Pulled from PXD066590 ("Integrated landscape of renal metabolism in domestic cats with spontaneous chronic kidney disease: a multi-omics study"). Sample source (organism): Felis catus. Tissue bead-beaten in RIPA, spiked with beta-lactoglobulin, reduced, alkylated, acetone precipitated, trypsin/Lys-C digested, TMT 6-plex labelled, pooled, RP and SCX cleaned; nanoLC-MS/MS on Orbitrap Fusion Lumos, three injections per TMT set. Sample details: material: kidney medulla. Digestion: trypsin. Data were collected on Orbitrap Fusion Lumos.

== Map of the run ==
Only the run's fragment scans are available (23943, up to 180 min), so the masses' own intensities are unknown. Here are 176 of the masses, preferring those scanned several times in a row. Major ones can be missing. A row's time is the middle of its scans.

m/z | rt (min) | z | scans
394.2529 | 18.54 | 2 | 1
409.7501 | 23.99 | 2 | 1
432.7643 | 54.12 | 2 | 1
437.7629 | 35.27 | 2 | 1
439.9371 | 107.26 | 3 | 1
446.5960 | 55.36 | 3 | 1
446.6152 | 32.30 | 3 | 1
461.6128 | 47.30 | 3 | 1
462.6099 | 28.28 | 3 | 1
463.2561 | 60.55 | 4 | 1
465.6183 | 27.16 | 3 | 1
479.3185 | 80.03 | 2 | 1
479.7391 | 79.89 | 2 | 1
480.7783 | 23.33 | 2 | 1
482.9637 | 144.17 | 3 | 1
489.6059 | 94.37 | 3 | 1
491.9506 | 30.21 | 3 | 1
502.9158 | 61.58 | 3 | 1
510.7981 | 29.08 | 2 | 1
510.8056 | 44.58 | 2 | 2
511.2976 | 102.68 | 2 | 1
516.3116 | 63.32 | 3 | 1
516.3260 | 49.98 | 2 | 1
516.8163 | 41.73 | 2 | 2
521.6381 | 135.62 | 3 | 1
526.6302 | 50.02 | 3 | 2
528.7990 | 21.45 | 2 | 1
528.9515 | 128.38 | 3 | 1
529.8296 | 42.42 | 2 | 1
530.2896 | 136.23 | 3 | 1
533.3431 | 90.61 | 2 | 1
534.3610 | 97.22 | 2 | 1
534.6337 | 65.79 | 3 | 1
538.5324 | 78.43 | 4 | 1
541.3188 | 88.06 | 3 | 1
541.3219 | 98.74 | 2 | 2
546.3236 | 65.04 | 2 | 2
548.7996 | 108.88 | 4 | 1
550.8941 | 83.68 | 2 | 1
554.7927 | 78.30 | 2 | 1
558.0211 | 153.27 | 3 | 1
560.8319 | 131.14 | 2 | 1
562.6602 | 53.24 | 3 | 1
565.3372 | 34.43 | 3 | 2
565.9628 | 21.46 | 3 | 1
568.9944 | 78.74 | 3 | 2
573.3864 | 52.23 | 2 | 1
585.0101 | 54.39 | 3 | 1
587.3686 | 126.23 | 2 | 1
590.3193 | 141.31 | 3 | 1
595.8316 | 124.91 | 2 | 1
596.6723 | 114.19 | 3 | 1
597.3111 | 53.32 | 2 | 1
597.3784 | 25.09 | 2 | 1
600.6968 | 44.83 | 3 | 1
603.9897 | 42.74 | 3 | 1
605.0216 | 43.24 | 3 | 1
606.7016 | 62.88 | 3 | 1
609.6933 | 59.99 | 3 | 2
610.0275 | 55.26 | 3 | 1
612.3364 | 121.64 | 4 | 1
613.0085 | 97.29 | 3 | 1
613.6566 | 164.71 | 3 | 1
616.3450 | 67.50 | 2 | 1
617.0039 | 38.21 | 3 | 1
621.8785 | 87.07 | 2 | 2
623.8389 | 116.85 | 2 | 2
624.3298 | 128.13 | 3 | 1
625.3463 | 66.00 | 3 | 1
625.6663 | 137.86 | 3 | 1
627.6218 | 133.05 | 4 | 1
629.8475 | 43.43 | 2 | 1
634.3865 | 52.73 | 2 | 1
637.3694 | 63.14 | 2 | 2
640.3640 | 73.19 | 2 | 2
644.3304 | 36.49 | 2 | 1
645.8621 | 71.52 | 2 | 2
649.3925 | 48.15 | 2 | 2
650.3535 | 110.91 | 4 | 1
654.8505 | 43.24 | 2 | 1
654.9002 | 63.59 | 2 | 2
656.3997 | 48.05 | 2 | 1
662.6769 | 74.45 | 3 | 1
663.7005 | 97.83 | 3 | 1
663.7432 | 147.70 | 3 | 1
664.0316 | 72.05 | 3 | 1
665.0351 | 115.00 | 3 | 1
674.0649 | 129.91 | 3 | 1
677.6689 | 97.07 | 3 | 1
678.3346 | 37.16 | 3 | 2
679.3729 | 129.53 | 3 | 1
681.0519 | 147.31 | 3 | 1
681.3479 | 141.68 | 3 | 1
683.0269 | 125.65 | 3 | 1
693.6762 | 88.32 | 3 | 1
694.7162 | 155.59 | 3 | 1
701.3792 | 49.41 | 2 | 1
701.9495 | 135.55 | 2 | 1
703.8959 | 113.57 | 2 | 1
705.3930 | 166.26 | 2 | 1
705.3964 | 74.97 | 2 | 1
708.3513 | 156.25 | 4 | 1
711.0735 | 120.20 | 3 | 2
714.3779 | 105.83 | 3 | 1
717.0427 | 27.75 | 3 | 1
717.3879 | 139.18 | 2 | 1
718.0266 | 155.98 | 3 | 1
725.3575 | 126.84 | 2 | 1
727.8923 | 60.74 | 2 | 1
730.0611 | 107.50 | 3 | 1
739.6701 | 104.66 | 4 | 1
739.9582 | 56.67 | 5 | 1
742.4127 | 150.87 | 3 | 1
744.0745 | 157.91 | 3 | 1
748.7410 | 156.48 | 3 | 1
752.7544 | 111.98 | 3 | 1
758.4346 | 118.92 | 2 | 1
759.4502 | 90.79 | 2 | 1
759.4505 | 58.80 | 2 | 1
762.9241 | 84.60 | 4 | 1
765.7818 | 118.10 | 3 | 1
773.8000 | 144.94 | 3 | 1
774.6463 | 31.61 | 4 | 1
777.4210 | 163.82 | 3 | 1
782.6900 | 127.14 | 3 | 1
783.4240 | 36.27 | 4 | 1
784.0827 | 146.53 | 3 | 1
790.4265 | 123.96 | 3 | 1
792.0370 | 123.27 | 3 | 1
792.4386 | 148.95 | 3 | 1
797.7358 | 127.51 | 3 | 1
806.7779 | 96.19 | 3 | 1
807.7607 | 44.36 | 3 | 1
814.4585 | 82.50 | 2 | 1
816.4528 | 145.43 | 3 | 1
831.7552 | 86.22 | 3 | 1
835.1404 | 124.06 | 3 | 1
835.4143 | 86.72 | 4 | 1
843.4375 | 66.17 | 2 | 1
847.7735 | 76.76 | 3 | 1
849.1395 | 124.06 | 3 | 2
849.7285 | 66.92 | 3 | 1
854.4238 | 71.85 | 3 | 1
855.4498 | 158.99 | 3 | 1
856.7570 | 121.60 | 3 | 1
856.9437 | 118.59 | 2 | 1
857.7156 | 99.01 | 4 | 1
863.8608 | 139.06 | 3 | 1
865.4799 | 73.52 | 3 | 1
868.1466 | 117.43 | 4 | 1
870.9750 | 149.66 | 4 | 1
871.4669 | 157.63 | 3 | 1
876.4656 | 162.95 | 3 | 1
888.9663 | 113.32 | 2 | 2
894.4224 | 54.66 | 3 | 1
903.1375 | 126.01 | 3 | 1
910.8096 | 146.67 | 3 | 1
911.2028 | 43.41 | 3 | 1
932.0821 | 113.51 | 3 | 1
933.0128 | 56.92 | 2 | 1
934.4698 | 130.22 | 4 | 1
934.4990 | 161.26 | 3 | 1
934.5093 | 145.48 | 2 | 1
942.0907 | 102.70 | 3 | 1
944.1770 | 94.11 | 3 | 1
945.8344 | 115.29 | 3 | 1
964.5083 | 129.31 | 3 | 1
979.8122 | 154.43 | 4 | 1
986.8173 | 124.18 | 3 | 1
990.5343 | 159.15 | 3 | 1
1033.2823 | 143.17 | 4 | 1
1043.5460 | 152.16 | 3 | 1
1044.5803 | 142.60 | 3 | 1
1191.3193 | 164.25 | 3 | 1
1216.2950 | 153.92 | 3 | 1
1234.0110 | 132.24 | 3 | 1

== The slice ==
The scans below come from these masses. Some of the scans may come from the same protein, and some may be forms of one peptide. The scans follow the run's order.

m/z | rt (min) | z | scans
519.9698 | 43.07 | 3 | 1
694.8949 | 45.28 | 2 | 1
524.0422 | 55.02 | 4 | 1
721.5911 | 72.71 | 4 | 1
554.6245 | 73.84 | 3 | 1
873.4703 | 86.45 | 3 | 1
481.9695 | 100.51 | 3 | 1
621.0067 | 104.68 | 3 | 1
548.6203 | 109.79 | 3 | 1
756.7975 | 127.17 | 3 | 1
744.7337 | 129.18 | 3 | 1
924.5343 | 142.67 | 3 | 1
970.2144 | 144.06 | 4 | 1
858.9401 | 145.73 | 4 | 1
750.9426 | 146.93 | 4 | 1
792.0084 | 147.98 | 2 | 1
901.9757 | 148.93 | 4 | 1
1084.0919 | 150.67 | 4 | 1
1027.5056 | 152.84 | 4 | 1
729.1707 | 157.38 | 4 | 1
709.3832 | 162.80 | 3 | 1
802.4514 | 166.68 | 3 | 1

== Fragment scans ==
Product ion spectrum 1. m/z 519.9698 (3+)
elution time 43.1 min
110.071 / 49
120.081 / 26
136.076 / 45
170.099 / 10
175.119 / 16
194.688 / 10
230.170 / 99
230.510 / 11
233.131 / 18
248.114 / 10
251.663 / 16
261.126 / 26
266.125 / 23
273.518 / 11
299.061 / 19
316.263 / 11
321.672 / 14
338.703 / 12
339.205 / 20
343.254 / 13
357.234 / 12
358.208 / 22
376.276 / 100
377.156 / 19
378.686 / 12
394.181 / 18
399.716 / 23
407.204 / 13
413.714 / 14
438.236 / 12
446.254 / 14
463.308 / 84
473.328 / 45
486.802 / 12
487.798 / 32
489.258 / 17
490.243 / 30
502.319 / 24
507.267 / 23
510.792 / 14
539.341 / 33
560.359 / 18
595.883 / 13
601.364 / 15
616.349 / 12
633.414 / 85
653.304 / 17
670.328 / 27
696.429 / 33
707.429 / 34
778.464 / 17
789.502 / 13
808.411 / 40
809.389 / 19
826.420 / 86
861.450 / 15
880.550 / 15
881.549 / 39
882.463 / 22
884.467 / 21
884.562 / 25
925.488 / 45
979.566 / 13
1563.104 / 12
Peak annotations:
110.071	Imm-H
136.076	Imm-Y
230.170	whole tag
248.114	b2-H2O
251.663	y3-H2O(2+)
266.125	b2
376.276	y1
377.156	b3-NH3
394.181	b3
413.714	b7(2+)
463.308	y2
489.258	b4-H2O
490.243	b4-NH3
502.319	y3-H2O
507.267	b4
633.414	y4
653.304	b5-NH3
670.328	b5
789.502	y6
808.411	b7-H2O
809.389	b7-NH3
826.420	b7
925.488	b8
Likeliest peptide: QHQLYVGVLGSK[+229.1629] (prob. 0.99)
Protein: Dimethylargininase (DDAH1, A0ABI7YPM5)

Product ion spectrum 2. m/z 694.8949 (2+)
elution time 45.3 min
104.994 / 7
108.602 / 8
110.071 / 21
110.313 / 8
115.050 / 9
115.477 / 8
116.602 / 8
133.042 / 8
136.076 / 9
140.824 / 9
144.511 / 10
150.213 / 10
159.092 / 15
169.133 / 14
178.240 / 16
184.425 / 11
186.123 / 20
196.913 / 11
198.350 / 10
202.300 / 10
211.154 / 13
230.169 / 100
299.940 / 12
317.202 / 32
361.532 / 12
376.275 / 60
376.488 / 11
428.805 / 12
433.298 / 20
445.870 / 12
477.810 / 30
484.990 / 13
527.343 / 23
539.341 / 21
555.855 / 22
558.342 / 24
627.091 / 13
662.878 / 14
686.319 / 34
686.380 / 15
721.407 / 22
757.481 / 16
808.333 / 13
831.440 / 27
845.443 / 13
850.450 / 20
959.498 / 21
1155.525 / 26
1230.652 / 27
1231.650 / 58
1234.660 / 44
Peak annotations:
136.076	Imm-Y
230.169	whole tag
317.202	b1
376.275	y1
539.341	y2
558.342	b3
686.380	prec-NH3(2+)
721.407	b4
831.440	y4
850.450	b5
959.498	y5
Likeliest peptide: [+229.1629]-SLQYEYK[+229.1629] (prob. 0.99)
Protein: U5 small nuclear ribonucleoprotein 200 kDa helicase (SNRNP200, A0ABI7YFE0)

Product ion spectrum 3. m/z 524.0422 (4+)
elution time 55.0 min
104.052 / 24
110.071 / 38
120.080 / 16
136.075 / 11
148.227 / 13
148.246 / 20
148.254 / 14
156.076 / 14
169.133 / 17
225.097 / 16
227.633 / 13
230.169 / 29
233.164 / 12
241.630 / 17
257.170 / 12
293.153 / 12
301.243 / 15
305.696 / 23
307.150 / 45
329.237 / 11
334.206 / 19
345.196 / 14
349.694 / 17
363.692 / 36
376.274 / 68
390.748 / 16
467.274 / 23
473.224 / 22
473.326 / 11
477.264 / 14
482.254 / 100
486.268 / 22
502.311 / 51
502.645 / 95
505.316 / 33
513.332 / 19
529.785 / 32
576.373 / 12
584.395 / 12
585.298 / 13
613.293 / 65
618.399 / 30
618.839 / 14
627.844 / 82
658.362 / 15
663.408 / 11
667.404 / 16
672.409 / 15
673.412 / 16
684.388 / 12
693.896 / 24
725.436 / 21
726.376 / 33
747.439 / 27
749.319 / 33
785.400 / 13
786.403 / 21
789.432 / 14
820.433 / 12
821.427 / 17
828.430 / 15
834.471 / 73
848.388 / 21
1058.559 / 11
Peak annotations:
104.052	Imm-M
110.071	Imm-H
225.097	int SH
230.169	whole tag
241.630	b2(2+)
307.150	b3(2+)
345.196	b1
363.692	b4(2+)
376.274	y1
477.264	y6-H2O(2+)
482.254	b2
486.268	y6(2+)
505.316	y2
529.785	y7(2+)
585.298	a3
613.293	b3
618.399	y3
618.839	y9-H2O(2+)
627.844	y9(2+)
684.388	y10(2+)
726.376	b4
747.439	y4
834.471	y5
1058.559	y7
Likeliest peptide: [+229.1629]-DHMLIPVSHSELEK[+229.1629] (prob. 0.99)
Protein: Dimethylargininase (DDAH1, A0ABI7YPM5)

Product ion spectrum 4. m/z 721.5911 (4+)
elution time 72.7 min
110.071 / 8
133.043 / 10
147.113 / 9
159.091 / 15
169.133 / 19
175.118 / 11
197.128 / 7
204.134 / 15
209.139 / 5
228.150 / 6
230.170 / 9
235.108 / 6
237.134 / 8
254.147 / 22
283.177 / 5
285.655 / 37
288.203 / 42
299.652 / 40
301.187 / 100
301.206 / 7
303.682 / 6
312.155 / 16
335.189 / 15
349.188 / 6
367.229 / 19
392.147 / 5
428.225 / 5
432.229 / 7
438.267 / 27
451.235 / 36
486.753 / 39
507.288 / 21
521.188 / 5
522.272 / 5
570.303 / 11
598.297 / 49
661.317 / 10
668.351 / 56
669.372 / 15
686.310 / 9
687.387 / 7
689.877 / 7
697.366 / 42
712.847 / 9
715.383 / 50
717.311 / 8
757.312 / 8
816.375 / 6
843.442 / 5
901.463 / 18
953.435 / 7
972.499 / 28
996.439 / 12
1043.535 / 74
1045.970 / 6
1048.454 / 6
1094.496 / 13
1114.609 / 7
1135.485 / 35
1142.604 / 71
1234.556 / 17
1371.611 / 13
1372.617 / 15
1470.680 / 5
Peak annotations:
110.071	Imm-H
133.043	Imm-C(cam)
175.118	y1
230.170	whole tag
288.203	y2
299.652	b3(2+)
312.155	int PVD
349.188	b4(2+)
367.229	b1
392.147	int DFE
438.267	b2
521.188	int DFEE
570.303	a3
598.297	b3
661.317	y5
669.372	a4
686.310	y12(2+)
697.366	b4
717.311	int PVDFEE
1048.454	y9
1135.485	y10
1234.556	y11
1371.611	y12
1372.617	y12+i
1470.680	y13
Likeliest peptide: [+229.1629]-HAC[+57.0215]VPVDFEEVHVSSNADEEDIR (prob. 0.99)
Protein: Isocitrate dehydrogenase [NAD] subunit, mitochondrial (IDH3G, A0ABI7VT04)

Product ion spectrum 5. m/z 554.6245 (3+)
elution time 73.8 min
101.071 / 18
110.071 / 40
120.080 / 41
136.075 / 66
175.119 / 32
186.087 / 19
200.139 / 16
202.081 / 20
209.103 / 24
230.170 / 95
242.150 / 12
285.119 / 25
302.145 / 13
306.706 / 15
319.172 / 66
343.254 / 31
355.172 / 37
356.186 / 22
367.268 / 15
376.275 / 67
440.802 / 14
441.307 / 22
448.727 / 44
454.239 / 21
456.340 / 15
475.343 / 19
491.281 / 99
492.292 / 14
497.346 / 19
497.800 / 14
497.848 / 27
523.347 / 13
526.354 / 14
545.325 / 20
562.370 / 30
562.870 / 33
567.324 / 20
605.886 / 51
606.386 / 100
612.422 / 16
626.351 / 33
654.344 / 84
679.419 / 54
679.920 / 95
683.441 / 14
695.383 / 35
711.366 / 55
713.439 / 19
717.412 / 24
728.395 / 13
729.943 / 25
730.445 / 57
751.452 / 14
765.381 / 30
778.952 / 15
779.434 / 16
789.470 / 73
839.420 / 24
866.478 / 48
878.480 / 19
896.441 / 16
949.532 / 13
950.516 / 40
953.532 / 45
Peak annotations:
101.071	Imm-Q
110.071	Imm-H
120.080	Imm-F
136.075	Imm-Y
186.087	int GAG
230.170	whole tag
242.150	int GAL
355.172	y3
454.239	y4
491.281	b3
567.324	y5
626.351	a4
654.344	b4
695.383	y7
711.366	b5
839.420	b6
896.441	b7
Likeliest peptide: [+229.1629]-GFGYGQGAGALVHAQ (prob. 0.99)
Protein: Cysteine and glycine-rich protein 2 (CSRP2, A0ABI7WVF4)

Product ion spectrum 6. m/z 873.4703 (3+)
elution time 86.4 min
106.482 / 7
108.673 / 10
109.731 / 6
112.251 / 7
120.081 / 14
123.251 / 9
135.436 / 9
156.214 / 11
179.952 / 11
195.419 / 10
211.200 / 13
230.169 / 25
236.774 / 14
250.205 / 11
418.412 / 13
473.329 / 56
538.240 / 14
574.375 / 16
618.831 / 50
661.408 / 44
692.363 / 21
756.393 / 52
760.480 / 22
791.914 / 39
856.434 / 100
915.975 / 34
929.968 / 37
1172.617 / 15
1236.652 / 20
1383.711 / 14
Peak annotations:
120.081	Imm-F
230.169	whole tag
473.329	y2
574.375	y3
618.831	b9(2+)
661.408	y4
692.363	b10(2+)
756.393	b11(2+)
760.480	y5
791.914	b12(2+)
856.434	b13(2+)
929.968	b14(2+)
1236.652	b9
1383.711	b10
Likeliest peptide: [+229.1629]-QPRPQEAAEFQAEFVSTPK[+229.1629] (prob. 0.99)
Protein: Glyoxylate and hydroxypyruvate reductase (GRHPR, A0ABI7WNE2)

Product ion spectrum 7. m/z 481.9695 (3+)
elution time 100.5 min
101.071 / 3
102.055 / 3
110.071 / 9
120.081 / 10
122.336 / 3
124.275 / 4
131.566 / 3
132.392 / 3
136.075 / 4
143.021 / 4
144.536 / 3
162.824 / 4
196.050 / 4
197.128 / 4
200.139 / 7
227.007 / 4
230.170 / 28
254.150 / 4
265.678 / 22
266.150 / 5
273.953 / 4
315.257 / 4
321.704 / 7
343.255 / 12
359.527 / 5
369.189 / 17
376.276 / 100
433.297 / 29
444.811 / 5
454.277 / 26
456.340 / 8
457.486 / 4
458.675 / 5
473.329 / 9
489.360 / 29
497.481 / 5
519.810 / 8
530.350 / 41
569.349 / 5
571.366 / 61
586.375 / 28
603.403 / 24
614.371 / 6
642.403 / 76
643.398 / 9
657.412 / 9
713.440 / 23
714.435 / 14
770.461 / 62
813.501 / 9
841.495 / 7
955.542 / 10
Peak annotations:
230.170	whole tag
315.257	a1
343.255	b1
376.276	y1
456.340	b2
489.360	y2
571.366	b3
586.375	y3-NH3
603.403	y3
642.403	b4
657.412	y4-NH3
713.440	b5
714.435	y5-NH3
770.461	b6
813.501	a7
841.495	b7
955.542	b8
Likeliest peptide: [+229.1629]-LLDAAGANLK[+229.1629] (prob. 0.99)
Protein: Glyoxylate and hydroxypyruvate reductase (GRHPR, A0ABI7WNE2)

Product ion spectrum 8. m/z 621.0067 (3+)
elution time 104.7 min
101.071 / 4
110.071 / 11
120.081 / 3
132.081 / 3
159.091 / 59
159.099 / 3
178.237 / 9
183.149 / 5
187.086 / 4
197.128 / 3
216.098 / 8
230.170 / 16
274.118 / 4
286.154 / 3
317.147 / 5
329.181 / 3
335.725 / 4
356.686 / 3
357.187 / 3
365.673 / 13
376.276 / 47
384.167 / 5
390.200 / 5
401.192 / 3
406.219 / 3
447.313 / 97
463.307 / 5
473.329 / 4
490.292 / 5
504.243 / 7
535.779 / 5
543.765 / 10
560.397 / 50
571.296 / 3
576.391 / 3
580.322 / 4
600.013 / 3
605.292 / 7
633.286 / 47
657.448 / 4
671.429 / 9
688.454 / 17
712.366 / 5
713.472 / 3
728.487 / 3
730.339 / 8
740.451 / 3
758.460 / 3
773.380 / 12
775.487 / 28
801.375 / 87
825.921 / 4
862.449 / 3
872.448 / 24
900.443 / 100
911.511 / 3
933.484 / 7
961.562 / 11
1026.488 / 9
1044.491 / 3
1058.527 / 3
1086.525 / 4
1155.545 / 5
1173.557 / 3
Peak annotations:
101.071	Imm-Q
159.091	Imm-W
216.098	int SQ
230.170	whole tag
274.118	int WS
286.154	int VW
329.181	int SQL
376.276	y1
390.200	b1
447.313	y2
504.243	b2
560.397	y3
605.292	a3
633.286	b3
671.429	y4-NH3
688.454	y4
730.339	b4
758.460	y5-NH3
773.380	a5
775.487	y5
801.375	b5
872.448	a6
900.443	b6
961.562	y6
1058.527	a7
1086.525	b7
1155.545	b8-H2O
1173.557	b8
Likeliest peptide: [+229.1629]-C[+57.0215]NEPAVWSQLAK[+229.1629] (prob. 0.99)
Protein: Clathrin heavy chain (CLTC, A0ABI7Z5T9)

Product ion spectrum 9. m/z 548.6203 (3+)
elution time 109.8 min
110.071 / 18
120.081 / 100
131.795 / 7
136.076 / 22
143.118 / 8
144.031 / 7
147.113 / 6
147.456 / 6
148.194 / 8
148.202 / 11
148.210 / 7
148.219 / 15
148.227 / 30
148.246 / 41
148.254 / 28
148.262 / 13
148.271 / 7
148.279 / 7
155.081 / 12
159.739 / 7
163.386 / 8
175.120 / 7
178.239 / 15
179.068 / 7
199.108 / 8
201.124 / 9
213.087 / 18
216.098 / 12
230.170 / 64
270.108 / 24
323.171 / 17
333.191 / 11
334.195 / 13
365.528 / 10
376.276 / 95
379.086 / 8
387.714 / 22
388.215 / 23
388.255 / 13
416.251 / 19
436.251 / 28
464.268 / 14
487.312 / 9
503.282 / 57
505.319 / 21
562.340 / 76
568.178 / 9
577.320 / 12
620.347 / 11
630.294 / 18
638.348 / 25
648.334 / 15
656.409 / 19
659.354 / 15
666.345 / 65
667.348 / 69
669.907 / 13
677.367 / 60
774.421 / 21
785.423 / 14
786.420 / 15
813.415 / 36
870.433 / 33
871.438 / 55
Peak annotations:
120.081	Imm-F
136.076	Imm-Y
155.081	int GP
213.087	int PD
230.170	whole tag
270.108	int GPD
376.276	y1
387.714	y5(2+)
388.255	a1
416.251	b1
487.312	y2-H2O
503.282	b2
505.319	y2
562.340	y3
638.348	a3
648.334	b3-H2O
659.354	y4-H2O
666.345	b3
677.367	y4
774.421	y5
785.423	a4
813.415	b4
870.433	b5
Likeliest peptide: [+229.1629]-WSYFGPDGEK[+229.1629] (prob. 0.99)
Protein: Carbonic anhydrase (CA12, A0ABI7ZJ38)

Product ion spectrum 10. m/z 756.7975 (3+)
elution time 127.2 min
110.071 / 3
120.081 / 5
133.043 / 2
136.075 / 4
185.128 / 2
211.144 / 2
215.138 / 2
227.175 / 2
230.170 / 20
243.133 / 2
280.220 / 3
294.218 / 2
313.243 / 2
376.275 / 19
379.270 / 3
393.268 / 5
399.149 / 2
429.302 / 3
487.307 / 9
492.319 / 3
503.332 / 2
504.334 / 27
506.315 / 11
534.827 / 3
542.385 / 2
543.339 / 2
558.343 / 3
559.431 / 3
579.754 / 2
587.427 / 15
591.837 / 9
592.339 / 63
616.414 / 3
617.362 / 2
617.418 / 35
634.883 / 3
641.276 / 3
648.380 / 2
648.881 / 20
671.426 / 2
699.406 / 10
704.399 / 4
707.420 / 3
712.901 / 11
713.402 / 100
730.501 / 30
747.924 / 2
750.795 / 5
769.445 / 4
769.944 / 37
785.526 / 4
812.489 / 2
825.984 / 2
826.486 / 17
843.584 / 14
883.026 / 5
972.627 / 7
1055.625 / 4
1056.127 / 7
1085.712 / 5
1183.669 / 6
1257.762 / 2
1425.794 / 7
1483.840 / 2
Peak annotations:
215.138	int LE-CO
227.175	int IL
230.170	whole tag
243.133	int LE
294.218	b1(2+)
376.275	y1
393.268	b3(2+)
399.149	int PEGD
487.307	y2-NH3
504.334	y2
506.315	b5(2+)
534.827	b6(2+)
559.431	a1
587.427	b1
592.339	b7(2+)
617.418	y3
641.276	int PEGDLE
648.881	b8(2+)
704.399	b9-H2O(2+)
713.402	b9(2+)
730.501	y4
750.795	prec-H2O(3+)
769.944	b10(2+)
785.526	b3
826.486	b11(2+)
843.584	y5
883.026	b12(2+)
972.627	y6
1085.712	y7
1183.669	b7
1257.762	y9
1425.794	b9
Likeliest peptide: [+229.1629]-K[+229.1629]PTPEGDLEILLQK[+229.1629] (prob. 0.99)
Protein: Beta-lactoglobulin (LGB, P02754, Bos taurus), a common contaminant

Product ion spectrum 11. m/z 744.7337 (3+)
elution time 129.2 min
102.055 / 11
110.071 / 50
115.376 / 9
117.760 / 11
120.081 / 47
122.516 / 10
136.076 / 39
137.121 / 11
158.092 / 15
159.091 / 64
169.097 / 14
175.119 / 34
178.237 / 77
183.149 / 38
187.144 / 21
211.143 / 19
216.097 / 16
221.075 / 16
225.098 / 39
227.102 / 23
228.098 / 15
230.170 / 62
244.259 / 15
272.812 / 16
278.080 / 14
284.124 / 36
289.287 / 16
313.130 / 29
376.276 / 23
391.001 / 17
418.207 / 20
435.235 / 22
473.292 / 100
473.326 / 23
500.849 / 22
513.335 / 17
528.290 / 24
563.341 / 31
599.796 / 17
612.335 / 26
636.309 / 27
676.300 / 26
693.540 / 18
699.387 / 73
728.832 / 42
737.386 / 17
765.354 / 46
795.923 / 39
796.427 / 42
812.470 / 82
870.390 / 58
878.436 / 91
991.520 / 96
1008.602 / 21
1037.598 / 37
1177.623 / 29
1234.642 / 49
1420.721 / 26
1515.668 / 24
Peak annotations:
102.055	Imm-E
136.076	Imm-Y
158.092	y1-NH3
159.091	Imm-W
175.119	y1
227.102	int PE
230.170	whole tag
418.207	y3-NH3
435.235	y3
473.292	b2
528.290	b7(2+)
612.335	b9-H2O(2+)
636.309	y5
699.387	b4
765.354	y6
812.470	b5
878.436	y7
991.520	y8
1177.623	y10
1234.642	y11
1420.721	y12
Likeliest peptide: K[+229.1629]DPELWGSVLLESNPYR (prob. 0.75); else [+229.1629]-KDPELWGSVLLESNPYR (prob. 0.20)
Protein: Clathrin heavy chain (CLTC, A0ABI7Z5T9)

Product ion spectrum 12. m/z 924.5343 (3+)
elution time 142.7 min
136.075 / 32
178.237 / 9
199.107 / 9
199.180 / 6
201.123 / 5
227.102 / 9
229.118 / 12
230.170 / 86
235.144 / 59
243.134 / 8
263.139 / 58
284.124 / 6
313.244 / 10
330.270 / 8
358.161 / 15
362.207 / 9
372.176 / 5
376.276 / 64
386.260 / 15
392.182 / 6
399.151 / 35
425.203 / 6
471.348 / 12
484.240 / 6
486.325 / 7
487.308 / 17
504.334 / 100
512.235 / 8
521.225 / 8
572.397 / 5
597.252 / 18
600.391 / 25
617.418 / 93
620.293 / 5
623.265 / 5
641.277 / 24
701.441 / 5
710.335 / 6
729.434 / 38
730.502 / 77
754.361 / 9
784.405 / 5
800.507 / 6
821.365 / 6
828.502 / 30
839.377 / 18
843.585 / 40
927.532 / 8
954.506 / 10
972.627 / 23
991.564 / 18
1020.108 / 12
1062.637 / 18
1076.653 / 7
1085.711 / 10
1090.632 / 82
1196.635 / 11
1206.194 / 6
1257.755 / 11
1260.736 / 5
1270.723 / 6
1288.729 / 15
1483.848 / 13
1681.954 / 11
Compared with scan 10, this peptide measures about 503.21 Da heavier. Shared peaks include that scan's y1, y2, y3, y4, y5, y6, y7 and y9. Moved by the same mass: that scan's b1 to 1090.632 (b7 here), b3 to 1288.729 (b9 here).
Peak annotations:
136.075	Imm-Y
199.107	int PT
201.123	int VE-CO
227.102	int PE
229.118	int VE
230.170	whole tag
235.144	a2
243.134	int EL
263.139	b2
284.124	int PEG
358.161	int VEE
362.207	b3
372.176	int EEL
376.276	y1
392.182	int YVE
399.151	int PEGD
425.203	int PTPE
471.348	int LK[+229.1629]
486.325	y2-H2O
487.308	y2-NH3
504.334	y2
512.235	int PEGDL
521.225	int YVEE
597.252	int PTPEGD
600.391	y3-NH3
617.418	y3
620.293	b5
641.277	int PEGDLE
729.434	int EELK[+229.1629]
730.502	y4
843.585	y5
972.627	y6
1020.108	y14(2+)
1062.637	a7
1076.653	y15(2+)
1085.711	y7
1090.632	b7
1257.755	y9
1260.736	a9
1270.723	b9-H2O
1288.729	b9
1483.848	y11
1681.954	y13
Likeliest peptide: VYVEELK[+229.1629]PTPEGDLEILLQK[+229.1629] (prob. 0.99)
Protein: Beta-lactoglobulin (LGB, P02754, Bos taurus), a common contaminant

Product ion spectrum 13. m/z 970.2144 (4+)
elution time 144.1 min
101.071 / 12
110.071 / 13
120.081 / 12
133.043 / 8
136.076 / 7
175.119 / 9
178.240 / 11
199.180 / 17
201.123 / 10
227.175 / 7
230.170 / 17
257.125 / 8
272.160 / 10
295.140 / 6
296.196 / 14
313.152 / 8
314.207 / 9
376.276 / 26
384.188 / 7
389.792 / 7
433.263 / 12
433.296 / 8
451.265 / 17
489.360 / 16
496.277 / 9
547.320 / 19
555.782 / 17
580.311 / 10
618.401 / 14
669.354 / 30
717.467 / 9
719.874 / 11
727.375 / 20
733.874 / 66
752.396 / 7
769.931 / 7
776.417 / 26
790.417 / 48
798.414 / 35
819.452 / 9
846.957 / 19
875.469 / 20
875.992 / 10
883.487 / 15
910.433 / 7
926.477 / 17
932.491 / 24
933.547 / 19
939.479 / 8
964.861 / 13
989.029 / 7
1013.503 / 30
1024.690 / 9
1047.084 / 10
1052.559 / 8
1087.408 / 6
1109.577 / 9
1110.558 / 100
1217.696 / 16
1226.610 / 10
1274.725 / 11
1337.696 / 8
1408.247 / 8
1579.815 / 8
Peak annotations:
101.071	Imm-Q
110.071	Imm-H
120.081	Imm-F
133.043	Imm-C(cam)
136.076	Imm-Y
175.119	y1
199.180	a2
227.175	b2
272.160	int SLA
295.140	int PSQ-H2O
296.196	b3-H2O
313.152	int PSQ
314.207	b3
384.188	int PSQA
451.265	y3
555.782	y9(2+)
580.311	y4
669.354	y12(2+)
727.375	y5
798.414	y6
883.487	b8
910.433	y16(2+)
926.477	y7
1013.503	y8
1110.558	y9
1337.696	y12
Likeliest peptide: LLSLAEQQLVDC[+57.0215]AQNFNNHGC[+57.0215]QGGLPSQAFEYIR (prob. 0.90)
Protein: Cathepsin H (A0ABI7ZE74)

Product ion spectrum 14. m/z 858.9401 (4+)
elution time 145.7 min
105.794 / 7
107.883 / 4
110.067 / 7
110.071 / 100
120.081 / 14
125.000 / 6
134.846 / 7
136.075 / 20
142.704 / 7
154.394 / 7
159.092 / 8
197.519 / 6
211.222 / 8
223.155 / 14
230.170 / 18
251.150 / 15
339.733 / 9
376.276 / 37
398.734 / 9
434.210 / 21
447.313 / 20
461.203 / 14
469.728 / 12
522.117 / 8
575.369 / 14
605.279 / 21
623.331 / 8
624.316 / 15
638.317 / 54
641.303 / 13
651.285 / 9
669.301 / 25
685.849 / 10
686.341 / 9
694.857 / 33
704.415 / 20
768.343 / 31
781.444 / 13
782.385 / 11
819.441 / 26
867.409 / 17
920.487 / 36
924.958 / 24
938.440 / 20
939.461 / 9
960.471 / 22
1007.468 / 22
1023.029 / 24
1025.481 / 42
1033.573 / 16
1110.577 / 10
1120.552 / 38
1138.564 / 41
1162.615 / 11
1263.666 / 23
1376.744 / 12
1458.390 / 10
Peak annotations:
110.071	Imm-H
120.081	Imm-F
136.075	Imm-Y
223.155	int LH-CO
230.170	whole tag
251.150	int LH
376.276	y1
447.313	y2
461.203	int PTFD
575.369	y3
605.279	b3
623.331	y9-H2O(2+)
638.317	b9(2+)
669.301	int PTFDAH
685.849	b10-H2O(2+)
686.341	b16(3+)
694.857	b10(2+)
704.415	y4
768.343	b4
819.441	y5
867.409	b5
920.487	y6
924.958	b14(2+)
938.440	b6
960.471	b15(2+)
1007.468	b7-H2O
1023.029	y16(2+)
1025.481	b7
1033.573	y7
1110.577	a8
1120.552	b8-H2O
1138.564	b8
1162.615	y8
1263.666	y9
1376.744	y10
Likeliest peptide: [+229.1629]-MDEYVASLHLPTFDAHLTELTDEQAK[+229.1629] (prob. 0.99)
Protein: S-adenosyl-L-homocysteine hydrolase NAD binding domain-containing protein (AHCYL2, A0ABI7WU73)

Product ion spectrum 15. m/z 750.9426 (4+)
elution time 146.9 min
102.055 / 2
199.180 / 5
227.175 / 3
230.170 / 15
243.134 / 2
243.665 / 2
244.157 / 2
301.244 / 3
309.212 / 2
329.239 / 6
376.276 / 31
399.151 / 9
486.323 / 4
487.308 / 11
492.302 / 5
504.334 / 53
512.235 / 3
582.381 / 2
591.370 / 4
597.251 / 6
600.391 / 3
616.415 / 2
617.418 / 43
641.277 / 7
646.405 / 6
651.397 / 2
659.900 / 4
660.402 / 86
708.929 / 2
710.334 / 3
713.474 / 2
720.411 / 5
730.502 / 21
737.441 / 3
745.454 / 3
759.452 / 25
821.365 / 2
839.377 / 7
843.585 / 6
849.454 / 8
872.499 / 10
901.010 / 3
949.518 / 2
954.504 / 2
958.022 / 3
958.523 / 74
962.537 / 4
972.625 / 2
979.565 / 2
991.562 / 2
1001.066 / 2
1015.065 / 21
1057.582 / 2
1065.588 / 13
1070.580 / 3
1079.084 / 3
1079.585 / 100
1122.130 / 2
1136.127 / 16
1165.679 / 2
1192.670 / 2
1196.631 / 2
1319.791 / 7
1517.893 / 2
Relative to scan 12, the neutral mass is about 229.16 Da heavier. Recurring here: scan 12's y1, y2, y3, y4, y5 and y6. Moved by the same mass: scan 12's b2 to 492.302, b3 to 591.370, b5 to 849.454, b7 to 1319.791, b9 to 1517.893.
Peak annotations:
102.055	Imm-E
199.180	int IL-CO
227.175	int IL
230.170	whole tag
243.134	int EL
244.157	y2-NH3(2+)
301.244	a1
309.212	y3(2+)
329.239	b1
376.276	y1
399.151	int PEGD
486.323	y2-H2O
487.308	y2-NH3
492.302	b2
504.334	y2
512.235	int PEGDL
591.370	b3
597.251	int PTPEGD
600.391	y3-NH3
617.418	y3
641.277	int PEGDLE
651.397	b7-H2O(2+)
660.402	b7(2+)
708.929	b8(2+)
713.474	y4-NH3
720.411	b4
730.502	y4
759.452	b9(2+)
843.585	y5
849.454	b5
872.499	b11(2+)
901.010	b12(2+)
949.518	b13-H2O(2+)
958.523	b13(2+)
962.537	b6
972.625	y6
1015.065	b14(2+)
1070.580	b15-H2O(2+)
1079.585	b15(2+)
1136.127	b16(2+)
1192.670	b17(2+)
1319.791	b7
1517.893	b9
Likeliest peptide: [+229.1629]-VYVEELK[+229.1629]PTPEGDLEILLQK[+229.1629] (prob. 0.99)
Protein: Beta-lactoglobulin (LGB, P02754, Bos taurus), a common contaminant

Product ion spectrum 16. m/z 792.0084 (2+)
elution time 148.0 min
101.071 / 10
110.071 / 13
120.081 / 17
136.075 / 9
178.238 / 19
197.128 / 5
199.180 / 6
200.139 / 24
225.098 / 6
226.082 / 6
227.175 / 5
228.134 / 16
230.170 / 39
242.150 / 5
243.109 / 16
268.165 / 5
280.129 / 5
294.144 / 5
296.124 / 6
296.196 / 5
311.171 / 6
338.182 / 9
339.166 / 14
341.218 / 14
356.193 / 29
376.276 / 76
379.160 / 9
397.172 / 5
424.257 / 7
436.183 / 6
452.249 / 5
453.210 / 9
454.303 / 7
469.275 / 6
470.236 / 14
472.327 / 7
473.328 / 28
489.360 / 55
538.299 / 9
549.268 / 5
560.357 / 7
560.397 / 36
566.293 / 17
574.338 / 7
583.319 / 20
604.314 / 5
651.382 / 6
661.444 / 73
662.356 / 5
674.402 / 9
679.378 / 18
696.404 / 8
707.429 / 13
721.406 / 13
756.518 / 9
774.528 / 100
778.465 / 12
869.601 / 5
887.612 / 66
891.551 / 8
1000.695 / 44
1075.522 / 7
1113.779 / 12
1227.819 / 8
Peak annotations:
101.071	Imm-Q
199.180	int LL-CO
200.139	a2
227.175	int LL
228.134	b2
230.170	whole tag
242.150	int LQ
243.109	int QN
338.182	b3-H2O
339.166	b3-NH3
341.218	int NLL
356.193	b3
376.276	y1
453.210	b4-NH3
454.303	int NLLI
469.275	int LQNL
470.236	b4
489.360	y2
560.397	y3
566.293	b5-NH3
583.319	b5
661.444	y4
679.378	b6-NH3
696.404	b6
756.518	y5-H2O
774.528	y5
869.601	y6-H2O
887.612	y6
1000.695	y7
1113.779	y8
1227.819	y9
Likeliest peptide: NLQNLLILTAIK[+229.1629] (prob. 0.99)
Protein: Clathrin heavy chain (CLTC, A0ABI7Z5T9)

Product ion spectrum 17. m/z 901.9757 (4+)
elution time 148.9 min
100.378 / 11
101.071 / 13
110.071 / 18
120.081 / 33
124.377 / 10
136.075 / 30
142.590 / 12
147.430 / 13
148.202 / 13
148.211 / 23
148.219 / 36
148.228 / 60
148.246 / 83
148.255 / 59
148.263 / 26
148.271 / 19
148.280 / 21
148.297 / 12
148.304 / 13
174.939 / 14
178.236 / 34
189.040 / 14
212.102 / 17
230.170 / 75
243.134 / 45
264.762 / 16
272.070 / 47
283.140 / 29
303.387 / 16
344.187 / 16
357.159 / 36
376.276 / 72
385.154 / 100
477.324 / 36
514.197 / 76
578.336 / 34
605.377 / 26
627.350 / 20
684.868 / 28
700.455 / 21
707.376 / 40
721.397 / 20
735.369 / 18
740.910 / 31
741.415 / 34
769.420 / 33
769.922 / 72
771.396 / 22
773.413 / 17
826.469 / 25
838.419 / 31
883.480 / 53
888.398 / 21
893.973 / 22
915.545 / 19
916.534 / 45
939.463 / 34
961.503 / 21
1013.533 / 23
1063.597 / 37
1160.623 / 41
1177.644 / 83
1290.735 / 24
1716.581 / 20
Peak annotations:
101.071	Imm-Q
110.071	Imm-H
120.081	Imm-F
230.170	whole tag
283.140	int NPA
376.276	y1
578.336	y3
627.350	b8(2+)
684.868	b9(2+)
707.376	y4
741.415	b10(2+)
769.922	b11(2+)
771.396	b4
826.469	b12(2+)
838.419	y5
883.480	b13(2+)
939.463	y6
Likeliest peptide: [+229.1629]-FQEHLQLQN[+0.9840]LGINPANIGFSTLTMESDK[+229.1629] (prob. 0.50); else [+229.1629]-FQEHLQ[+0.9840]LQNLGINPANIGFSTLTMESDK[+229.1629] (prob. 0.15); else [+229.1629]-FQEHLQLQNLGIN[+0.9840]PANIGFSTLTMESDK[+229.1629] (prob. 0.15)
Protein: Clathrin heavy chain (CLTC, A0ABI7Z5T9)

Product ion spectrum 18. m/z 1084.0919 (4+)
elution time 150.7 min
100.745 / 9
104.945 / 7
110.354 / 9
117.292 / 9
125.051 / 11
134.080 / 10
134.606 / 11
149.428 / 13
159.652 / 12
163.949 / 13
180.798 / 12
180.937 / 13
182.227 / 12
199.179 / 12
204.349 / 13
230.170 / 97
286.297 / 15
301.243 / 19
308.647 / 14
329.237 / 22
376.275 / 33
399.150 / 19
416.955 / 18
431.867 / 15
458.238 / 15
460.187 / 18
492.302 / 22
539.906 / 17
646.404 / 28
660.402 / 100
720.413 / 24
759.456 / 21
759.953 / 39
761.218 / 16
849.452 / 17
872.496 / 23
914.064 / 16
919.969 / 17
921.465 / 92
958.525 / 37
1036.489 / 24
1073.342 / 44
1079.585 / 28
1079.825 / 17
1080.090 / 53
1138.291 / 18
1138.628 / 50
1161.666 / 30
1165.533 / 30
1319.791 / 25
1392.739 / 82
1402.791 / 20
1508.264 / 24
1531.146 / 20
Against scan 15, this peptide measures about 1332.60 Da heavier. The peaks in common include that scan's b5, b7, b7(2+), b9(2+), b11(2+), b13(2+), b15(2+) and y1.
Peak annotations:
230.170	whole tag
301.243	a1
329.237	b1
376.275	y1
399.150	int PEGD
492.302	b2
660.402	b7(2+)
720.413	b4
759.456	b9(2+)
849.452	b5
872.496	b11(2+)
921.465	y6
958.525	b13(2+)
1036.489	y7
1079.585	b15(2+)
1079.825	prec-NH3(4+)
1080.090	y14-NH3(2+)
1138.291	b23(3+)
1138.628	b23(3+)+i
1165.533	y8
1319.791	b7
Likeliest peptide: [+229.1629]-VYVEELK[+229.1629]PTPEGDLEILLQK[+229.1629]WEN[+0.9840]GEC[+57.0215]AQK[+229.1629] (prob. 0.90)
Protein: Beta-lactoglobulin (LGB, P02754, Bos taurus), a common contaminant

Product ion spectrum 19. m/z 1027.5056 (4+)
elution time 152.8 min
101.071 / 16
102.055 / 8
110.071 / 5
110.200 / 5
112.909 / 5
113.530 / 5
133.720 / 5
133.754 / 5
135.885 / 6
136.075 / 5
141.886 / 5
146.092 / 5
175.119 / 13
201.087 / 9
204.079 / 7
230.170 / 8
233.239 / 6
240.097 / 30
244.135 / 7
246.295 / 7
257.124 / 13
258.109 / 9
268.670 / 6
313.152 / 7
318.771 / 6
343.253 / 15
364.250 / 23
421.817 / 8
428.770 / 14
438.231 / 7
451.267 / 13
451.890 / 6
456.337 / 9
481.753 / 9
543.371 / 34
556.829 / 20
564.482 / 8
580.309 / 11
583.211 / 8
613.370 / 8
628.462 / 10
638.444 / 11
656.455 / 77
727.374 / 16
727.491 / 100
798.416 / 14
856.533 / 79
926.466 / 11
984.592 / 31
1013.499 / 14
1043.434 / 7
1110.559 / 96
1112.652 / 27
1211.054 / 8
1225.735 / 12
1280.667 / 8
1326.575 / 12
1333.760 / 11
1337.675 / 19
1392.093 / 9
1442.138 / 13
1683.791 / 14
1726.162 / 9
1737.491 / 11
Relative to scan 13, the neutral mass is about 229.16 Da heavier. The peaks in common include that scan's y3, y4, y5, y6, y7, y8, y9 and y12. Shifted by that mass: scan 13's b2 to 456.337, b3 to 543.371, b8 to 1112.652.
Peak annotations:
101.071	Imm-Q
102.055	Imm-E
110.071	Imm-H
136.075	Imm-Y
175.119	y1
201.087	int AE
230.170	whole tag
240.097	int EQ-H2O
257.124	int QQ
258.109	int EQ
313.152	int PSQ
343.253	b1
451.267	y3
456.337	b2
543.371	b3
580.309	y4
628.462	a4
638.444	b4-H2O
656.455	b4
727.374	y5
727.491	b5
798.416	y6
856.533	b6
926.466	y7
984.592	b7
1013.499	y8
1110.559	y9
1112.652	b8
1225.735	b9
1280.667	y11
1337.675	y12
1392.093	y24(2+)
Likeliest peptide: [+229.1629]-LLSLAEQQLVDC[+57.0215]AQNFNNHGC[+57.0215]QGGLPSQAFEYIR (prob. 0.99)
Protein: Cathepsin H (A0ABI7ZE74)

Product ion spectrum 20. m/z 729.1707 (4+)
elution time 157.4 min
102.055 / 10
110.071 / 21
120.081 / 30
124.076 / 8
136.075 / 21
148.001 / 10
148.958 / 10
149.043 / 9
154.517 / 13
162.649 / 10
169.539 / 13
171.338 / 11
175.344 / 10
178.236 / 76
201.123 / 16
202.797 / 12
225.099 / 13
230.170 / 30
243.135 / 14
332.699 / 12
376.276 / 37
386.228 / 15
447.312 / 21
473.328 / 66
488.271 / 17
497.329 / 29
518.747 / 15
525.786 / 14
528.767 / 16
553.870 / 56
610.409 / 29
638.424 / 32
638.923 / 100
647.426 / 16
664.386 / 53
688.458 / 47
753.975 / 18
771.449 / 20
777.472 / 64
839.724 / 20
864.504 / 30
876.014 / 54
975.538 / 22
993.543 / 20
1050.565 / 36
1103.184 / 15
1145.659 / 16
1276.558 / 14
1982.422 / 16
Peak annotations:
102.055	Imm-E
136.075	Imm-Y
201.123	int LS
230.170	whole tag
376.276	y1
473.328	y2
497.329	y4(2+)
553.870	y5(2+)
610.409	y6(2+)
638.923	y7(2+)
664.386	b4
688.458	y8(2+)
753.975	y9(2+)
777.472	b5
864.504	b6
876.014	y11(2+)
975.538	b7-H2O
993.543	b7
1050.565	b8
Likeliest peptide: [+229.1629]-GYTLLSEGIDEMVGIIYK[+229.1629]PK[+229.1629] (prob. 0.99)
Protein: U5 small nuclear ribonucleoprotein 200 kDa helicase (SNRNP200, A0ABI7YFE0)

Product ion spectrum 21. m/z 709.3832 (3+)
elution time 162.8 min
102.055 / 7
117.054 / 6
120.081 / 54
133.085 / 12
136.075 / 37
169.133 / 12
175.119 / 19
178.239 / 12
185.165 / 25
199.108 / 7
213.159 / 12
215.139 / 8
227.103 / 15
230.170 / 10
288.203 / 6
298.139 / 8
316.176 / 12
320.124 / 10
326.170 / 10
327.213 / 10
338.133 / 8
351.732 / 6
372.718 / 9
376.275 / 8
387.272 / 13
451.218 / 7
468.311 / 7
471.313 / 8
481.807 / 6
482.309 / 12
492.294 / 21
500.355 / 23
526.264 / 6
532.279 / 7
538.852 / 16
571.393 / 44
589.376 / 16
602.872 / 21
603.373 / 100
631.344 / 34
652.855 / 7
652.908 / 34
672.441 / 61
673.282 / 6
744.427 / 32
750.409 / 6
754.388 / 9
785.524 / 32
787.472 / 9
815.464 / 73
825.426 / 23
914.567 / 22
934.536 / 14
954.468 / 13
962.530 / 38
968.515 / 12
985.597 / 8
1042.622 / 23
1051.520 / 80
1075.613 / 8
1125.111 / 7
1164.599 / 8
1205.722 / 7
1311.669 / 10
Peak annotations:
102.055	Imm-E
120.081	Imm-F
175.119	y1
230.170	whole tag
298.139	int PEA
327.213	y3-H2O
471.313	b3
492.294	y4
526.264	y9(2+)
631.344	b4
744.427	b5
754.388	y6
787.472	a6
815.464	b6
825.426	y7
934.536	a7
954.468	y8
962.530	b7
1051.520	y9
1075.613	b8
1164.599	y10
1311.669	y11
Likeliest peptide: [+229.1629]-LGAC[+57.0215]LAFLPEAFDFVAR (prob. 0.99)
Protein: CN hydrolase domain-containing protein (NIT1, A0ABI7YBL3)

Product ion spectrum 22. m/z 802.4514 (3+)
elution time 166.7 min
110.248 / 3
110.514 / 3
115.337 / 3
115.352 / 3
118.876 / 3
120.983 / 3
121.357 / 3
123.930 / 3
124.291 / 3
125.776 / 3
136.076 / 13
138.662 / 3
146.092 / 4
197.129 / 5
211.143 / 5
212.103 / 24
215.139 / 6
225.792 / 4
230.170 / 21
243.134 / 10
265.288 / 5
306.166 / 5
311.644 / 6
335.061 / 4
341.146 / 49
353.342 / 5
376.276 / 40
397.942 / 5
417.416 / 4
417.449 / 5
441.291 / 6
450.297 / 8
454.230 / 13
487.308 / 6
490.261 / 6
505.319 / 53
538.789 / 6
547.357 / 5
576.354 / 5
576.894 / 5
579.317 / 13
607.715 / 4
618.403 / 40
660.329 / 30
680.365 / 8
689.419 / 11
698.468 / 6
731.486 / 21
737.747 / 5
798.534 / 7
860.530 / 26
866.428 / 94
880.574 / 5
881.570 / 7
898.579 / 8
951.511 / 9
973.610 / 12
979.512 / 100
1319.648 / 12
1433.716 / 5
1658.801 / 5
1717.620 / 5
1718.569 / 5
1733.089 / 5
Peak annotations:
211.143	int LP
212.103	int PN
215.139	int EL-CO
230.170	whole tag
243.134	int EL
341.146	int PNE
376.276	y1
454.230	int LPNE
487.308	y6(2+)
505.319	y2
579.317	b3
618.403	y3
680.365	b4
731.486	y4
860.530	y5
866.428	b6
951.511	a7
973.610	y6
979.512	b7
1319.648	b10
Likeliest peptide: [+229.1629]-AFMTADLPNELIELLEK[+229.1629] (prob. 0.99)
Protein: Clathrin heavy chain (CLTC, A0ABI7Z5T9)

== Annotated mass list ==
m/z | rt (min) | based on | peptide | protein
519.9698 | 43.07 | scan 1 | QHQLYVGVLGSK[+229.1629] | DDAH1
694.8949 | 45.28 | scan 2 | [+229.1629]-SLQYEYK[+229.1629] | SNRNP200
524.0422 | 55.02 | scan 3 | [+229.1629]-DHMLIPVSHSELEK[+229.1629] | DDAH1
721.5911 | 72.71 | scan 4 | [+229.1629]-HAC[+57.0215]VPVDFEEVHVSSNADEEDIR | IDH3G
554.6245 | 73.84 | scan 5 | [+229.1629]-GFGYGQGAGALVHAQ | CSRP2
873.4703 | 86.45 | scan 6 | [+229.1629]-QPRPQEAAEFQAEFVSTPK[+229.1629] | GRHPR
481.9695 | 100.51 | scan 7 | [+229.1629]-LLDAAGANLK[+229.1629] | GRHPR
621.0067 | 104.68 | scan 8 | [+229.1629]-C[+57.0215]NEPAVWSQLAK[+229.1629] | CLTC
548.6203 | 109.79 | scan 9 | [+229.1629]-WSYFGPDGEK[+229.1629] | CA12
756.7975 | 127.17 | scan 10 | [+229.1629]-K[+229.1629]PTPEGDLEILLQK[+229.1629] | LGB of Bos taurus, a contaminant
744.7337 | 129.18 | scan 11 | K[+229.1629]DPELWGSVLLESNPYR (site uncertain) | CLTC
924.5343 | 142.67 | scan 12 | VYVEELK[+229.1629]PTPEGDLEILLQK[+229.1629] | LGB of Bos taurus, a contaminant
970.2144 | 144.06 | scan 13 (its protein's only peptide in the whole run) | LLSLAEQQLVDC[+57.0215]AQNFNNHGC[+57.0215]QGGLPSQAFEYIR | Cathepsin H (A0ABI7ZE74) (rests on one peptide)
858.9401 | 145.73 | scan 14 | [+229.1629]-MDEYVASLHLPTFDAHLTELTDEQAK[+229.1629] | AHCYL2
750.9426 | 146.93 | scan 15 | [+229.1629]-VYVEELK[+229.1629]PTPEGDLEILLQK[+229.1629] | LGB of Bos taurus, a contaminant
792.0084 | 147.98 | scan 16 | NLQNLLILTAIK[+229.1629] | CLTC
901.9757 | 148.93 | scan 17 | [+229.1629]-FQEHLQLQN[+0.9840]LGINPANIGFSTLTMESDK[+229.1629] (site uncertain) | CLTC
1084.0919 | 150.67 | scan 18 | [+229.1629]-VYVEELK[+229.1629]PTPEGDLEILLQK[+229.1629]WEN[+0.9840]GEC[+57.0215]AQK[+229.1629] | LGB of Bos taurus, a contaminant
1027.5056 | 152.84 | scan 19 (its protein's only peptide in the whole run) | [+229.1629]-LLSLAEQQLVDC[+57.0215]AQNFNNHGC[+57.0215]QGGLPSQAFEYIR | Cathepsin H (A0ABI7ZE74) (rests on one peptide)
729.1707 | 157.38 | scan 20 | [+229.1629]-GYTLLSEGIDEMVGIIYK[+229.1629]PK[+229.1629] | SNRNP200
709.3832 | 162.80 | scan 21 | [+229.1629]-LGAC[+57.0215]LAFLPEAFDFVAR | NIT1
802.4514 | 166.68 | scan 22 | [+229.1629]-AFMTADLPNELIELLEK[+229.1629] | CLTC

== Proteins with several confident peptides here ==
- Scans 1 and 3: 2 peptides of Dimethylargininase (DDAH1, A0ABI7YPM5). These scans cover residues 46-57 and 254-267 of its 374 residues.
- Scans 2 and 20: 2 peptides of U5 small nuclear ribonucleoprotein 200 kDa helicase (SNRNP200, A0ABI7YFE0). These scans cover residues 8-14 and 86-105 of its 2136 residues.
- Scans 6 and 7: 2 peptides of Glyoxylate and hydroxypyruvate reductase (GRHPR, A0ABI7WNE2). These scans cover residues 165-174 and 284-302 of its 426 residues.
- Scans 8, 11, 16, 17 and 22: 5 peptides of Clathrin heavy chain (CLTC, A0ABI7Z5T9). These scans cover residues 9-36, 951-967, 994-1010, 1023-1034 and 1102-1113 of its 1682 residues.
- Scans 10, 12, 15 and 18: 3 peptides of Beta-lactoglobulin (LGB, P02754, Bos taurus), a common contaminant. These scans cover residues 57-85 of its 178 residues.